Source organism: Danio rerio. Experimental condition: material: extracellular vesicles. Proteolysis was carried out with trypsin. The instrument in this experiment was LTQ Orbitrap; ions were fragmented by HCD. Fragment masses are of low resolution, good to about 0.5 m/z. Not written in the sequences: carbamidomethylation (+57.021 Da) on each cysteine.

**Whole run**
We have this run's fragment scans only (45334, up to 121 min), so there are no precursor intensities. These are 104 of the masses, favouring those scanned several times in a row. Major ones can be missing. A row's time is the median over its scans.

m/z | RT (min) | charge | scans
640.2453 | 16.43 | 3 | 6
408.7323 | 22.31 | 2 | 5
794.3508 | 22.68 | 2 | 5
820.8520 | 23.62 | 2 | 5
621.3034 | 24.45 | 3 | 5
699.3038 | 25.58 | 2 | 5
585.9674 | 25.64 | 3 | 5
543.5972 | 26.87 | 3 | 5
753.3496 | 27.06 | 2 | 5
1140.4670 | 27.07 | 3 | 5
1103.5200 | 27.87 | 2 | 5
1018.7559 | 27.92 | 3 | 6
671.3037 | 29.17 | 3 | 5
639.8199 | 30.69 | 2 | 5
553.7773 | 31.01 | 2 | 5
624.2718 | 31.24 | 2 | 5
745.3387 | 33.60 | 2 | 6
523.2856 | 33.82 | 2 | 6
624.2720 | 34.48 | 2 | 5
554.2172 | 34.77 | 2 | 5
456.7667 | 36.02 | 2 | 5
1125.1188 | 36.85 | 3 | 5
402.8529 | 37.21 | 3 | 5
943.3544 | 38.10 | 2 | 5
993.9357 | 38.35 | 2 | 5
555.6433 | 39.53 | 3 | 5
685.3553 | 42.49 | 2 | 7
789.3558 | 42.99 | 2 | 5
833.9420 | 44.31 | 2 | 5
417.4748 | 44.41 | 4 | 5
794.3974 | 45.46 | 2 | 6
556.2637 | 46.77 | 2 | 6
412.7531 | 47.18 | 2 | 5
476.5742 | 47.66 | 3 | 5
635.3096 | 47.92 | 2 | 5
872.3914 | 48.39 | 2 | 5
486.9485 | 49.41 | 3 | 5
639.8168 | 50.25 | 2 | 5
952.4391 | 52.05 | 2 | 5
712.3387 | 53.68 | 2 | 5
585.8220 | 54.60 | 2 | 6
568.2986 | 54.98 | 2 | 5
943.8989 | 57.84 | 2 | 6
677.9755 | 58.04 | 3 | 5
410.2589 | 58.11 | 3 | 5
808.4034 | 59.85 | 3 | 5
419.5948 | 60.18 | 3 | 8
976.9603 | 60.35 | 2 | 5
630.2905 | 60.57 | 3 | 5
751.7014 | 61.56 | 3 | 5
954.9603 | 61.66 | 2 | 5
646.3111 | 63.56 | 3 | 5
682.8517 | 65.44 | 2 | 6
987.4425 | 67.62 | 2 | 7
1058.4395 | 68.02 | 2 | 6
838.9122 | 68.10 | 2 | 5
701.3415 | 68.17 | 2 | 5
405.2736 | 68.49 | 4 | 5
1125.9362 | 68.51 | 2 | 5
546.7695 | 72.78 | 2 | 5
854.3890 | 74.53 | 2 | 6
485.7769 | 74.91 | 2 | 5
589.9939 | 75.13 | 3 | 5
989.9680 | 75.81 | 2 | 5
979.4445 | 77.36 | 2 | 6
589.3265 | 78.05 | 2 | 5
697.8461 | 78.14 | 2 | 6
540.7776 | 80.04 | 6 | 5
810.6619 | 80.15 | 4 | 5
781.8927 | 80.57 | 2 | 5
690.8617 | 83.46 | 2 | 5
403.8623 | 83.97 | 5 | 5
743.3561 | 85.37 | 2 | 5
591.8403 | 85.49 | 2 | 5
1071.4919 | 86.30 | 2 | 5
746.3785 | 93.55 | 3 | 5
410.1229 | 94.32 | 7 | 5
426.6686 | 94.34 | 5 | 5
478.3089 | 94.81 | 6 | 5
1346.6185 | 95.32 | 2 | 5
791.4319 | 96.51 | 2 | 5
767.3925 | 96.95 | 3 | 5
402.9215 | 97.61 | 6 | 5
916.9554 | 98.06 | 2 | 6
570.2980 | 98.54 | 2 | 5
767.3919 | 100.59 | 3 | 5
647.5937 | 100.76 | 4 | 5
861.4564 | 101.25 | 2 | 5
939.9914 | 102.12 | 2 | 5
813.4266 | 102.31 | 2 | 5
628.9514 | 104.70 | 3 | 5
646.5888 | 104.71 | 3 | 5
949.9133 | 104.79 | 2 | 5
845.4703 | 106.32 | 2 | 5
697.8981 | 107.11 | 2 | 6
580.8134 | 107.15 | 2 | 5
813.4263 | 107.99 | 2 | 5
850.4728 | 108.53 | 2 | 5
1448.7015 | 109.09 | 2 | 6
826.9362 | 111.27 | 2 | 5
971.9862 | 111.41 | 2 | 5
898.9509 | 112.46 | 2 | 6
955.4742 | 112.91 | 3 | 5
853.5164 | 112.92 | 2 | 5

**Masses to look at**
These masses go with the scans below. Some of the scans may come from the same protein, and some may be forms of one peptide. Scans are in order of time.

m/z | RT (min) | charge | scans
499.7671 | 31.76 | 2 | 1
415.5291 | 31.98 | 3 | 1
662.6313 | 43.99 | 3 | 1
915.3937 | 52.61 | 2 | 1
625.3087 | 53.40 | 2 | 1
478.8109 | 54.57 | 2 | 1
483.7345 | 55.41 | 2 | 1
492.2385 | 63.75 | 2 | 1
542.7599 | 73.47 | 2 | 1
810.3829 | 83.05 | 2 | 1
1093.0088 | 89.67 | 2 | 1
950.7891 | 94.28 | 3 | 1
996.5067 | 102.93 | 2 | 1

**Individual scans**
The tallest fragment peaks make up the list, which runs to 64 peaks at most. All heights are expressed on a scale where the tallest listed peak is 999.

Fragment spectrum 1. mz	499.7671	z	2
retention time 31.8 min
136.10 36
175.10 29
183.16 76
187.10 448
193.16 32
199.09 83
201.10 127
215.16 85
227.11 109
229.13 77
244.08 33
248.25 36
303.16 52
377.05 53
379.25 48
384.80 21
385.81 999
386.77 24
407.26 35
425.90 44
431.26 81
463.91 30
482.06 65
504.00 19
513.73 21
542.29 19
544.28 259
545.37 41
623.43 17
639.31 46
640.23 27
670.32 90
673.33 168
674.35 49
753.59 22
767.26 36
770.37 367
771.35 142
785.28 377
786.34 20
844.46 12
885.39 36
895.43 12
Interpretation: LDPELQQR
Confidence: 99%
Ion assignments:
136.10 36 = ?
175.10 29 = y1
183.16 76 = ?
187.10 448 = ?
193.16 32 = ?
199.09 83 = ?
201.10 127 = a2
215.16 85 = ?
227.11 109 = ?
229.13 77 = b2
244.08 33 = ?
248.25 36 = ?
303.16 52 = y2
377.05 53 = ?
379.25 48 = ?
384.80 21 = ?
385.81 999 = y6^2+
386.77 24 = ?
407.26 35 = ?
425.90 44 = ?
431.26 81 = y3
463.91 30 = ?
482.06 65 = ?
504.00 19 = ?
513.73 21 = ?
542.29 19 = ?
544.28 259 = y4
545.37 41 = y4 isotope
623.43 17 = ?
639.31 46 = ?
640.23 27 = ?
670.32 90 = ?
673.33 168 = y5
674.35 49 = y5 isotope
753.59 22 = ?
767.26 36 = ?
770.37 367 = y6
771.35 142 = y6 isotope
785.28 377 = ?
786.34 20 = ?
844.46 12 = ?
885.39 36 = y7
895.43 12 = ?

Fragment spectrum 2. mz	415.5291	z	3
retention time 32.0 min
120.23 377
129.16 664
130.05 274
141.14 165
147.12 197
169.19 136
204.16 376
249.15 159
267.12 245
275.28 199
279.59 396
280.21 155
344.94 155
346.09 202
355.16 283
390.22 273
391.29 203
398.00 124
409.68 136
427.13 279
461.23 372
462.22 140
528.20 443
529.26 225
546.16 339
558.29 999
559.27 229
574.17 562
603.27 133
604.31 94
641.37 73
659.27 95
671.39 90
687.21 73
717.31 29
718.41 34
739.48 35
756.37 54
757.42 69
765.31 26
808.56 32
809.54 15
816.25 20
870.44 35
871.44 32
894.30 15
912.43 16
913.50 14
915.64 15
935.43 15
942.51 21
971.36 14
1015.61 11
Interpretation: FCEHIPAGEGK
Confidence: 99%
Ion assignments:
120.23 377 = Imm-F
129.16 664 = y1-18
130.05 274 = ?
141.14 165 = ?
147.12 197 = y1
169.19 136 = ?
204.16 376 = y2
249.15 159 = ?
267.12 245 = ?
275.28 199 = ?
279.59 396 = y6^2+
280.21 155 = ?
344.94 155 = ?
346.09 202 = ?
355.16 283 = ?
390.22 273 = y4
391.29 203 = ?
398.00 124 = ?
409.68 136 = precursor-18^3+
427.13 279 = ?
461.23 372 = y5
462.22 140 = y5 isotope
528.20 443 = ?
529.26 225 = ?
546.16 339 = ?
558.29 999 = y6
559.27 229 = y6 isotope
574.17 562 = b4
603.27 133 = ?
604.31 94 = ?
641.37 73 = ?
659.27 95 = ?
671.39 90 = y7
687.21 73 = b5
717.31 29 = ?
718.41 34 = ?
739.48 35 = ?
756.37 54 = a6
757.42 69 = ?
765.31 26 = ?
808.56 32 = y8
809.54 15 = y8 isotope
816.25 20 = ?
870.44 35 = ?
871.44 32 = ?
894.30 15 = ?
912.43 16 = b8
913.50 14 = ?
915.64 15 = ?
935.43 15 = ?
942.51 21 = ?
971.36 14 = ?
1015.61 11 = ?

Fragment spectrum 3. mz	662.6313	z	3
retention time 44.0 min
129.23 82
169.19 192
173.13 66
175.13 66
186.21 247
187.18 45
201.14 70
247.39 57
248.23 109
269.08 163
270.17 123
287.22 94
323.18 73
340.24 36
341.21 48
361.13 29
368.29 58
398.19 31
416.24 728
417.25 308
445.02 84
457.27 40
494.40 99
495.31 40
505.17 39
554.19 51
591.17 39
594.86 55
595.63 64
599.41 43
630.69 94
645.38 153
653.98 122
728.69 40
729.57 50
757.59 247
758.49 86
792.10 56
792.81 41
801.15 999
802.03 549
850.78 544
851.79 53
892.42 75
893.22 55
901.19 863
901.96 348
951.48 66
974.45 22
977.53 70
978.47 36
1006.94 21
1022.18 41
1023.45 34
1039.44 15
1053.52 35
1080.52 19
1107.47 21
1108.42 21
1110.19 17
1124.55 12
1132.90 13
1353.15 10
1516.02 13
Interpretation: GQTVSGECQGEMLDYRR
Confidence: 99%
Ion assignments:
129.23 82 = ?
169.19 192 = b2-17
173.13 66 = ?
175.13 66 = y1
186.21 247 = b2
187.18 45 = ?
201.14 70 = ?
247.39 57 = ?
248.23 109 = ?
269.08 163 = b3-18
270.17 123 = ?
287.22 94 = b3
323.18 73 = ?
340.24 36 = ?
341.21 48 = ?
361.13 29 = ?
368.29 58 = b4-18
398.19 31 = ?
416.24 728 = ?
417.25 308 = ?
445.02 84 = ?
457.27 40 = ?
494.40 99 = y3
495.31 40 = y3 isotope
505.17 39 = ?
554.19 51 = ?
591.17 39 = ?
594.86 55 = ?
595.63 64 = ?
599.41 43 = ?
630.69 94 = ?
645.38 153 = ?
653.98 122 = ?
728.69 40 = ?
729.57 50 = ?
757.59 247 = y12^2+
758.49 86 = ?
792.10 56 = y13-18^2+
792.81 41 = ?
801.15 999 = y13^2+
802.03 549 = ?
850.78 544 = y14^2+
851.79 53 = ?
892.42 75 = ?
893.22 55 = ?
901.19 863 = y15^2+
901.96 348 = ?
951.48 66 = ?
974.45 22 = ?
977.53 70 = ?
978.47 36 = ?
1006.94 21 = ?
1022.18 41 = ?
1023.45 34 = ?
1039.44 15 = y8
1053.52 35 = ?
1080.52 19 = ?
1107.47 21 = ?
1108.42 21 = ?
1110.19 17 = ?
1124.55 12 = ?
1132.90 13 = ?
1353.15 10 = ?
1516.02 13 = ?

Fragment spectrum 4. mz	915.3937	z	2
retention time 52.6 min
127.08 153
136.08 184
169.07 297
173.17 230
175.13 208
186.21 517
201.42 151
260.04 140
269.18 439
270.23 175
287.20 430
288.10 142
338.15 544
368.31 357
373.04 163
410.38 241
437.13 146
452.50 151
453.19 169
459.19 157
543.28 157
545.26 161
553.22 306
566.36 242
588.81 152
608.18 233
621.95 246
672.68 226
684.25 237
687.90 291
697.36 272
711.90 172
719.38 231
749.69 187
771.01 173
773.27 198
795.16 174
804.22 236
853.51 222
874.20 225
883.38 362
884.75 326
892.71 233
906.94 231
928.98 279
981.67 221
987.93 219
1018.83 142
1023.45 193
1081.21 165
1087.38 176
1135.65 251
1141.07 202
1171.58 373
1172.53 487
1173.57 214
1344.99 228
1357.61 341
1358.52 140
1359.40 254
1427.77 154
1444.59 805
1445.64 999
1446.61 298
Against scan 3, this peptide measures about 156.10 Da lighter. The peaks in common include that scan's b2, b3 and y1. Moved by the same mass: that scan's y3 to 338.15 (y2 here), y8 to 883.38 (y7 here).
Interpretation: GQTVSGECQGEMLDYR
Confidence: 99%
Ion assignments:
127.08 153 = ?
136.08 184 = Imm-Y
169.07 297 = b2-17
173.17 230 = ?
175.13 208 = y1
186.21 517 = b2
201.42 151 = ?
260.04 140 = ?
269.18 439 = b3-18
270.23 175 = ?
287.20 430 = b3
288.10 142 = ?
338.15 544 = y2
368.31 357 = b4-18
373.04 163 = ?
410.38 241 = ?
437.13 146 = ?
452.50 151 = ?
453.19 169 = y3
459.19 157 = ?
543.28 157 = ?
545.26 161 = ?
553.22 306 = ?
566.36 242 = y4
588.81 152 = ?
608.18 233 = ?
621.95 246 = ?
672.68 226 = ?
684.25 237 = ?
687.90 291 = ?
697.36 272 = y5
711.90 172 = ?
719.38 231 = ?
749.69 187 = ?
771.01 173 = ?
773.27 198 = ?
795.16 174 = ?
804.22 236 = ?
853.51 222 = ?
874.20 225 = ?
883.38 362 = y7
884.75 326 = ?
892.71 233 = ?
906.94 231 = ?
928.98 279 = ?
981.67 221 = ?
987.93 219 = ?
1018.83 142 = ?
1023.45 193 = ?
1081.21 165 = ?
1087.38 176 = ?
1135.65 251 = ?
1141.07 202 = ?
1171.58 373 = y9
1172.53 487 = ?
1173.57 214 = ?
1344.99 228 = ?
1357.61 341 = y11
1358.52 140 = y11 isotope
1359.40 254 = ?
1427.77 154 = ?
1444.59 805 = y12
1445.64 999 = ?
1446.61 298 = ?

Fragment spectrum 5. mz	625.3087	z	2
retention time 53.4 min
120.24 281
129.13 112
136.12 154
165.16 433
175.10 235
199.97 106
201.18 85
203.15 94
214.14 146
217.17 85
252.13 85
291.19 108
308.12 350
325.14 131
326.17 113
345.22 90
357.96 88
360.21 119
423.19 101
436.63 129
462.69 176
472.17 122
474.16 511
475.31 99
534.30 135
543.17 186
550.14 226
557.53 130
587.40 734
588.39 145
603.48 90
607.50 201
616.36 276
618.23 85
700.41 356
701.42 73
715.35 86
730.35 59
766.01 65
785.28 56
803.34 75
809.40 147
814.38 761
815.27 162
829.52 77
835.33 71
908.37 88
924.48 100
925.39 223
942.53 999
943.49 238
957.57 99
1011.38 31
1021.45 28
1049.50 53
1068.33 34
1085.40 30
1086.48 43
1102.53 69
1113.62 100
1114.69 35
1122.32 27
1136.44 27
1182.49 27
Interpretation: FCQNILNNAR
Confidence: 99%
Ion assignments:
120.24 281 = ?
129.13 112 = ?
136.12 154 = ?
165.16 433 = ?
175.10 235 = y1
199.97 106 = ?
201.18 85 = ?
203.15 94 = ?
214.14 146 = ?
217.17 85 = ?
252.13 85 = ?
291.19 108 = ?
308.12 350 = b2
325.14 131 = ?
326.17 113 = ?
345.22 90 = ?
357.96 88 = ?
360.21 119 = y3
423.19 101 = ?
436.63 129 = ?
462.69 176 = ?
472.17 122 = ?
474.16 511 = y4
475.31 99 = y4 isotope
534.30 135 = ?
543.17 186 = ?
550.14 226 = b4
557.53 130 = ?
587.40 734 = y5
588.39 145 = y5 isotope
603.48 90 = ?
607.50 201 = ?
616.36 276 = precursor-18^2+
618.23 85 = ?
700.41 356 = y6
701.42 73 = y6 isotope
715.35 86 = ?
730.35 59 = ?
766.01 65 = ?
785.28 56 = ?
803.34 75 = ?
809.40 147 = ?
814.38 761 = y7
815.27 162 = y7 isotope
829.52 77 = ?
835.33 71 = ?
908.37 88 = ?
924.48 100 = ?
925.39 223 = y8-17
942.53 999 = y8
943.49 238 = y8 isotope
957.57 99 = ?
1011.38 31 = ?
1021.45 28 = ?
1049.50 53 = ?
1068.33 34 = ?
1085.40 30 = y9-17
1086.48 43 = ?
1102.53 69 = y9
1113.62 100 = ?
1114.69 35 = ?
1122.32 27 = ?
1136.44 27 = ?
1182.49 27 = ?

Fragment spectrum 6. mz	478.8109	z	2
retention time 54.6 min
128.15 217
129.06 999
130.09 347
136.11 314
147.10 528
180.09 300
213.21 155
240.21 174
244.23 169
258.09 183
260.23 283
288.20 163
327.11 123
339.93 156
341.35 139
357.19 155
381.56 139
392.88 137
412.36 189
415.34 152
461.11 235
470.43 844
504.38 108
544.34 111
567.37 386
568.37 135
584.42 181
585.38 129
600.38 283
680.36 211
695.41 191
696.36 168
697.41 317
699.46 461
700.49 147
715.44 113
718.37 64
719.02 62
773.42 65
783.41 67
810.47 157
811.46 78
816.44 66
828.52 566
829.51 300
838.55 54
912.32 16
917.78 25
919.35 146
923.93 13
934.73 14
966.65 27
Interpretation: KEVLNILK
Confidence: 99%
Ion assignments:
128.15 217 = ?
129.06 999 = y1-18
130.09 347 = ?
136.11 314 = ?
147.10 528 = y1
180.09 300 = ?
213.21 155 = ?
240.21 174 = b2-18
244.23 169 = y4^2+
258.09 183 = b2
260.23 283 = y2
288.20 163 = ?
327.11 123 = ?
339.93 156 = ?
341.35 139 = ?
357.19 155 = b3
381.56 139 = ?
392.88 137 = ?
412.36 189 = ?
415.34 152 = ?
461.11 235 = ?
470.43 844 = ?
504.38 108 = ?
544.34 111 = ?
567.37 386 = ?
568.37 135 = ?
584.42 181 = b5
585.38 129 = ?
600.38 283 = y5
680.36 211 = b6-17
695.41 191 = ?
696.36 168 = ?
697.41 317 = b6
699.46 461 = y6
700.49 147 = y6 isotope
715.44 113 = ?
718.37 64 = ?
719.02 62 = ?
773.42 65 = ?
783.41 67 = ?
810.47 157 = b7
811.46 78 = ?
816.44 66 = ?
828.52 566 = y7
829.51 300 = y7 isotope
838.55 54 = ?
912.32 16 = ?
917.78 25 = ?
919.35 146 = ?
923.93 13 = ?
934.73 14 = ?
966.65 27 = ?

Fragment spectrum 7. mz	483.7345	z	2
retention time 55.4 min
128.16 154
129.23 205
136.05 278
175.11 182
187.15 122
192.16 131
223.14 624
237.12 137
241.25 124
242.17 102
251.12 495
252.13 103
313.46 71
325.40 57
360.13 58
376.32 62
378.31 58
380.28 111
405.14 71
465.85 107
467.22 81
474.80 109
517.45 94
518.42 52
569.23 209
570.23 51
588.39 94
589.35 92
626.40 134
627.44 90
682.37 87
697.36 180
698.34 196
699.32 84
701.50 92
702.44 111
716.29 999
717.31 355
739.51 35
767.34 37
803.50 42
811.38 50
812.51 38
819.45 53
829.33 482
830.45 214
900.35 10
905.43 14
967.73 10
Interpretation: HLFFSCR
Confidence: 85%
Other candidates: other - 15%
Ion assignments:
128.16 154 = ?
129.23 205 = ?
136.05 278 = ?
175.11 182 = y1
187.15 122 = ?
192.16 131 = ?
223.14 624 = a2
237.12 137 = ?
241.25 124 = ?
242.17 102 = ?
251.12 495 = b2
252.13 103 = ?
313.46 71 = ?
325.40 57 = ?
360.13 58 = ?
376.32 62 = ?
378.31 58 = ?
380.28 111 = b3-18
405.14 71 = y3-17
465.85 107 = ?
467.22 81 = ?
474.80 109 = precursor-18^2+
517.45 94 = ?
518.42 52 = ?
569.23 209 = y4
570.23 51 = y4 isotope
588.39 94 = ?
589.35 92 = ?
626.40 134 = ?
627.44 90 = ?
682.37 87 = ?
697.36 180 = ?
698.34 196 = y5-18
699.32 84 = ?
701.50 92 = ?
702.44 111 = ?
716.29 999 = y5
717.31 355 = y5 isotope
739.51 35 = ?
767.34 37 = ?
803.50 42 = ?
811.38 50 = y6-18
812.51 38 = ?
819.45 53 = ?
829.33 482 = y6
830.45 214 = y6 isotope
900.35 10 = ?
905.43 14 = ?
967.73 10 = ?

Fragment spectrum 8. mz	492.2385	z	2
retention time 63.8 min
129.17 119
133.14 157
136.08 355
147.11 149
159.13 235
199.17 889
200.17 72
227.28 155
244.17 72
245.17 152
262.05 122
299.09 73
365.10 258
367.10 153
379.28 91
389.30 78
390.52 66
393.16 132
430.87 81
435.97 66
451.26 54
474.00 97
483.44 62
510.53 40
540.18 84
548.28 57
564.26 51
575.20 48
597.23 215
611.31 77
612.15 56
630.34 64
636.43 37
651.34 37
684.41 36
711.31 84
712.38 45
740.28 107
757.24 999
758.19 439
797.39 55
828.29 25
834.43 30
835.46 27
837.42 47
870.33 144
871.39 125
Interpretation: LICGFMDK
Confidence: 99%
Ion assignments:
129.17 119 = ?
133.14 157 = ?
136.08 355 = ?
147.11 149 = y1
159.13 235 = ?
199.17 889 = a2
200.17 72 = ?
227.28 155 = b2
244.17 72 = y2-18
245.17 152 = ?
262.05 122 = y2
299.09 73 = y5^2+
365.10 258 = ?
367.10 153 = ?
379.28 91 = y6^2+
389.30 78 = ?
390.52 66 = ?
393.16 132 = y3
430.87 81 = ?
435.97 66 = ?
451.26 54 = ?
474.00 97 = ?
483.44 62 = ?
510.53 40 = ?
540.18 84 = y4
548.28 57 = ?
564.26 51 = ?
575.20 48 = ?
597.23 215 = y5
611.31 77 = ?
612.15 56 = ?
630.34 64 = ?
636.43 37 = ?
651.34 37 = ?
684.41 36 = ?
711.31 84 = ?
712.38 45 = ?
740.28 107 = y6-17
757.24 999 = y6
758.19 439 = y6 isotope
797.39 55 = ?
828.29 25 = ?
834.43 30 = ?
835.46 27 = ?
837.42 47 = b7
870.33 144 = y7
871.39 125 = ?

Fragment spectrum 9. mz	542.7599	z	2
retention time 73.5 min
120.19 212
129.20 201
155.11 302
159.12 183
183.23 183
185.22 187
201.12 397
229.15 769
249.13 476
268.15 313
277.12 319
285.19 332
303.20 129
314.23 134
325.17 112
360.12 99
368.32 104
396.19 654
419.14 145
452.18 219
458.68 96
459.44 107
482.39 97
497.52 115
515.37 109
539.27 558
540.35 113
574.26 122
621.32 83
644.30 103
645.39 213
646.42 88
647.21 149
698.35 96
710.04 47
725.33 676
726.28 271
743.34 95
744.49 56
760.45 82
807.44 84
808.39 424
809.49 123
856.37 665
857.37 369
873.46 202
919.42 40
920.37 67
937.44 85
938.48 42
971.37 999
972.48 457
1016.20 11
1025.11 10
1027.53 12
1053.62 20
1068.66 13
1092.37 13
Interpretation: IDMWSYAAK
Confidence: 99%
Ion assignments:
120.19 212 = ?
129.20 201 = ?
155.11 302 = ?
159.12 183 = Imm-W
183.23 183 = ?
185.22 187 = ?
201.12 397 = a2
229.15 769 = b2
249.13 476 = ?
268.15 313 = ?
277.12 319 = ?
285.19 332 = ?
303.20 129 = ?
314.23 134 = ?
325.17 112 = ?
360.12 99 = b3
368.32 104 = ?
396.19 654 = ?
419.14 145 = ?
452.18 219 = y4
458.68 96 = ?
459.44 107 = ?
482.39 97 = ?
497.52 115 = ?
515.37 109 = ?
539.27 558 = y5
540.35 113 = y5 isotope
574.26 122 = ?
621.32 83 = ?
644.30 103 = ?
645.39 213 = ?
646.42 88 = ?
647.21 149 = ?
698.35 96 = ?
710.04 47 = ?
725.33 676 = y6
726.28 271 = y6 isotope
743.34 95 = ?
744.49 56 = ?
760.45 82 = ?
807.44 84 = ?
808.39 424 = ?
809.49 123 = ?
856.37 665 = y7
857.37 369 = y7 isotope
873.46 202 = ?
919.42 40 = ?
920.37 67 = b8-18
937.44 85 = ?
938.48 42 = ?
971.37 999 = y8
972.48 457 = y8 isotope
1016.20 11 = ?
1025.11 10 = ?
1027.53 12 = ?
1053.62 20 = ?
1068.66 13 = ?
1092.37 13 = ?

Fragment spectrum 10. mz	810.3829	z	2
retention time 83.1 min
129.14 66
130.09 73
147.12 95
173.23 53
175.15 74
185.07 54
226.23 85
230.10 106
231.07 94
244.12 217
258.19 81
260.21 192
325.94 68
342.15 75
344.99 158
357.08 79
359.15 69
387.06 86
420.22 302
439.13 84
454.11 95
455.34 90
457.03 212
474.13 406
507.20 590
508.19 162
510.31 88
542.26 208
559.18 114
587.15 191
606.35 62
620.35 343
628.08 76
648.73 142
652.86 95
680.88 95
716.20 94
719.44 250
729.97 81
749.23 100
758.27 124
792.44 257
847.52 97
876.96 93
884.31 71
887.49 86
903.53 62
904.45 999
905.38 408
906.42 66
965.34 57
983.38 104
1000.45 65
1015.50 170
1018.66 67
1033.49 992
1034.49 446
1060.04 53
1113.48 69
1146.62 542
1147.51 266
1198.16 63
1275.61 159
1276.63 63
Interpretation: DDNELEGQVISCLK
Confidence: 99%
Ion assignments:
129.14 66 = y1-18
130.09 73 = y1-17
147.12 95 = y1
173.23 53 = ?
175.15 74 = ?
185.07 54 = ?
226.23 85 = ?
230.10 106 = ?
231.07 94 = b2
244.12 217 = ?
258.19 81 = ?
260.21 192 = y2
325.94 68 = ?
342.15 75 = ?
344.99 158 = b3
357.08 79 = ?
359.15 69 = ?
387.06 86 = ?
420.22 302 = y3
439.13 84 = ?
454.11 95 = ?
455.34 90 = ?
457.03 212 = b4-17
474.13 406 = b4
507.20 590 = y4
508.19 162 = y4 isotope
510.31 88 = ?
542.26 208 = ?
559.18 114 = a5
587.15 191 = b5
606.35 62 = ?
620.35 343 = y5
628.08 76 = ?
648.73 142 = ?
652.86 95 = ?
680.88 95 = ?
716.20 94 = b6
719.44 250 = y6
729.97 81 = ?
749.23 100 = ?
758.27 124 = ?
792.44 257 = ?
847.52 97 = y7
876.96 93 = ?
884.31 71 = b8-17
887.49 86 = y8-17
903.53 62 = ?
904.45 999 = y8
905.38 408 = y8 isotope
906.42 66 = ?
965.34 57 = ?
983.38 104 = b9-17
1000.45 65 = b9
1015.50 170 = y9-18
1018.66 67 = ?
1033.49 992 = y9
1034.49 446 = y9 isotope
1060.04 53 = ?
1113.48 69 = b10
1146.62 542 = y10
1147.51 266 = y10 isotope
1198.16 63 = ?
1275.61 159 = y11
1276.63 63 = y11 isotope

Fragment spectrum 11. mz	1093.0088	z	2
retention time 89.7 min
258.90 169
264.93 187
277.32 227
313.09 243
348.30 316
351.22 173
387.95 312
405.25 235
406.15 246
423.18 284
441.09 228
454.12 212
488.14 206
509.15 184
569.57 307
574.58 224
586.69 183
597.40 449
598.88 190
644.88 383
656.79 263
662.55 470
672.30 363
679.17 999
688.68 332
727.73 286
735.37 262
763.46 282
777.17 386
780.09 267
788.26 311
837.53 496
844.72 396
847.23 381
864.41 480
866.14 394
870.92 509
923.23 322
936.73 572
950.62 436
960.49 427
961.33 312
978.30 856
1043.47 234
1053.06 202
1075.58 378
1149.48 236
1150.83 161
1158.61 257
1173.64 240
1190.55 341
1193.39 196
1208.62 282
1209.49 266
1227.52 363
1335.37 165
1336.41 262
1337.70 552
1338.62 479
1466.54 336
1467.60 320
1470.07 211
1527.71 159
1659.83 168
Interpretation: YDPNTQEFVINSPDFEAAK
Confidence: 85%
Other candidates: other - 15%
Ion assignments:
258.90 169 = ?
264.93 187 = ?
277.32 227 = ?
313.09 243 = ?
348.30 316 = a3
351.22 173 = ?
387.95 312 = ?
405.25 235 = ?
406.15 246 = ?
423.18 284 = ?
441.09 228 = ?
454.12 212 = ?
488.14 206 = ?
509.15 184 = ?
569.57 307 = ?
574.58 224 = ?
586.69 183 = y11-18^2+
597.40 449 = ?
598.88 190 = ?
644.88 383 = ?
656.79 263 = ?
662.55 470 = ?
672.30 363 = ?
679.17 999 = ?
688.68 332 = ?
727.73 286 = ?
735.37 262 = ?
763.46 282 = ?
777.17 386 = y7
780.09 267 = ?
788.26 311 = ?
837.53 496 = ?
844.72 396 = ?
847.23 381 = ?
864.41 480 = y8
866.14 394 = ?
870.92 509 = ?
923.23 322 = ?
936.73 572 = ?
950.62 436 = ?
960.49 427 = ?
961.33 312 = ?
978.30 856 = y9
1043.47 234 = ?
1053.06 202 = ?
1075.58 378 = ?
1149.48 236 = ?
1150.83 161 = ?
1158.61 257 = ?
1173.64 240 = ?
1190.55 341 = y11
1193.39 196 = ?
1208.62 282 = ?
1209.49 266 = ?
1227.52 363 = ?
1335.37 165 = ?
1336.41 262 = ?
1337.70 552 = y12
1338.62 479 = y12 isotope
1466.54 336 = y13
1467.60 320 = y13 isotope
1470.07 211 = ?
1527.71 159 = ?
1659.83 168 = ?

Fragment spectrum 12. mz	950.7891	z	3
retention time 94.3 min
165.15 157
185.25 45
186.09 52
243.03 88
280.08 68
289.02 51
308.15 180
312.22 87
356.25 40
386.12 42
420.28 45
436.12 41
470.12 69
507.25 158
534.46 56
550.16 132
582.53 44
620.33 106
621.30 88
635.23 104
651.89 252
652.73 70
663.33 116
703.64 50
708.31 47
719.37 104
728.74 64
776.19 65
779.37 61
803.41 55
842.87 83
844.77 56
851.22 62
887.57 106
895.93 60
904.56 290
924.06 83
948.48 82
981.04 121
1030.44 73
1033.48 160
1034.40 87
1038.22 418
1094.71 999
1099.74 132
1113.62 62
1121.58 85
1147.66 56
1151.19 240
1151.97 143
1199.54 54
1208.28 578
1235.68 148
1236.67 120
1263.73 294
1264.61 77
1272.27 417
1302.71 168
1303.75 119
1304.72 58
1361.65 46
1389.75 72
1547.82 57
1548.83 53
Compared with scan 10, the neutral mass is about 1230.59 Da heavier. The peaks in common include that scan's y3, y4, y5, y6, y8 and y9.
Interpretation: FCQNILNNARDDNELEGQVISCLK
Confidence: 99%
Ion assignments:
165.15 157 = ?
185.25 45 = ?
186.09 52 = ?
243.03 88 = ?
280.08 68 = a2
289.02 51 = ?
308.15 180 = b2
312.22 87 = ?
356.25 40 = ?
386.12 42 = ?
420.28 45 = y3
436.12 41 = b3
470.12 69 = ?
507.25 158 = y4
534.46 56 = ?
550.16 132 = b4
582.53 44 = ?
620.33 106 = y5
621.30 88 = ?
635.23 104 = a5
651.89 252 = ?
652.73 70 = ?
663.33 116 = b5
703.64 50 = ?
708.31 47 = ?
719.37 104 = y6
728.74 64 = ?
776.19 65 = ?
779.37 61 = b13-18^2+
803.41 55 = ?
842.87 83 = ?
844.77 56 = ?
851.22 62 = ?
887.57 106 = ?
895.93 60 = ?
904.56 290 = y8
924.06 83 = y16^2+
948.48 82 = ?
981.04 121 = y17^2+
1030.44 73 = ?
1033.48 160 = y9
1034.40 87 = y9 isotope
1038.22 418 = y18^2+
1094.71 999 = y19^2+
1099.74 132 = ?
1113.62 62 = ?
1121.58 85 = ?
1147.66 56 = ?
1151.19 240 = y20^2+
1151.97 143 = ?
1199.54 54 = ?
1208.28 578 = y21^2+
1235.68 148 = ?
1236.67 120 = ?
1263.73 294 = ?
1264.61 77 = ?
1272.27 417 = y22^2+
1302.71 168 = ?
1303.75 119 = ?
1304.72 58 = ?
1361.65 46 = ?
1389.75 72 = y12
1547.82 57 = ?
1548.83 53 = ?

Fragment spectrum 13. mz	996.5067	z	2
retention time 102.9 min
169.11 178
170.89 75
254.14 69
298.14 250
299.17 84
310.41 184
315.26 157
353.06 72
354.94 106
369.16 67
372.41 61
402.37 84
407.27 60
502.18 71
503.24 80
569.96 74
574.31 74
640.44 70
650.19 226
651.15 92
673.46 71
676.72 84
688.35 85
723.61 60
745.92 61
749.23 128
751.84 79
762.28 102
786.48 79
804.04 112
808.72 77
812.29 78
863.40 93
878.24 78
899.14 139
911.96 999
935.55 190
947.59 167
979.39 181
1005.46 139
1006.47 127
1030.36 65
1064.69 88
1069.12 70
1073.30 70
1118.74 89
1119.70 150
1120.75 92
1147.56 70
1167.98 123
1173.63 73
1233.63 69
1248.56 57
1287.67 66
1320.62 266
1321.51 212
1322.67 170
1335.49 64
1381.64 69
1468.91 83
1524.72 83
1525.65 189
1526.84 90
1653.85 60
Interpretation: VAPAEGFSDLAGQVFTSPAK
Confidence: 99%
Ion assignments:
169.11 178 = ?
170.89 75 = b2
254.14 69 = ?
298.14 250 = y3-17
299.17 84 = ?
310.41 184 = ?
315.26 157 = y3
353.06 72 = ?
354.94 106 = ?
369.16 67 = ?
372.41 61 = ?
402.37 84 = y4
407.27 60 = ?
502.18 71 = ?
503.24 80 = y5
569.96 74 = ?
574.31 74 = ?
640.44 70 = ?
650.19 226 = y6
651.15 92 = y6 isotope
673.46 71 = ?
676.72 84 = ?
688.35 85 = ?
723.61 60 = ?
745.92 61 = ?
749.23 128 = y7
751.84 79 = ?
762.28 102 = ?
786.48 79 = ?
804.04 112 = ?
808.72 77 = ?
812.29 78 = ?
863.40 93 = y17^2+
878.24 78 = ?
899.14 139 = ?
911.96 999 = ?
935.55 190 = ?
947.59 167 = ?
979.39 181 = ?
1005.46 139 = y10
1006.47 127 = ?
1030.36 65 = a11
1064.69 88 = ?
1069.12 70 = ?
1073.30 70 = ?
1118.74 89 = y11
1119.70 150 = ?
1120.75 92 = ?
1147.56 70 = ?
1167.98 123 = ?
1173.63 73 = ?
1233.63 69 = y12
1248.56 57 = ?
1287.67 66 = ?
1320.62 266 = y13
1321.51 212 = y13 isotope
1322.67 170 = ?
1335.49 64 = ?
1381.64 69 = ?
1468.91 83 = ?
1524.72 83 = y15
1525.65 189 = ?
1526.84 90 = ?
1653.85 60 = y16

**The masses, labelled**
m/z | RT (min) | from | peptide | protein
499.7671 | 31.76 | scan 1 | LDPELQQR | glg1a
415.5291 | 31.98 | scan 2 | FCEHIPAGEGK | glg1a
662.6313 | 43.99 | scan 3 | GQTVSGECQGEMLDYRR | glg1a
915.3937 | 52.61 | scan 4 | GQTVSGECQGEMLDYR | glg1a
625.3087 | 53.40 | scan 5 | FCQNILNNAR | glg1a
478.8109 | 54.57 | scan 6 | KEVLNILK | glg1a
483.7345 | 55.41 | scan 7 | HLFFSCR | glg1a
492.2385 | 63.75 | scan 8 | LICGFMDK | glg1a
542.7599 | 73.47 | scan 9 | IDMWSYAAK | glg1a
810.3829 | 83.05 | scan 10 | DDNELEGQVISCLK | glg1a
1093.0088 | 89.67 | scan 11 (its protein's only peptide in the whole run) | YDPNTQEFVINSPDFEAAK | acox3 (rests on one peptide)
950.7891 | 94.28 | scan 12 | FCQNILNNARDDNELEGQVISCLK | glg1a
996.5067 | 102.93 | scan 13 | VAPAEGFSDLAGQVFTSPAK | glg1a

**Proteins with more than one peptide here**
- Scans 1, 2, 3, 4, 5, 6, 7, 8, 9, 10, 12 and 13: 12 peptides of Golgi apparatus protein 1 (glg1a, A0A8M1PU45). These scans cover residues 198-205, 281-287, 293-303, 383-399, 601-608, 919-942, 1018-1025 and 1086-1114 of its 1149 residues.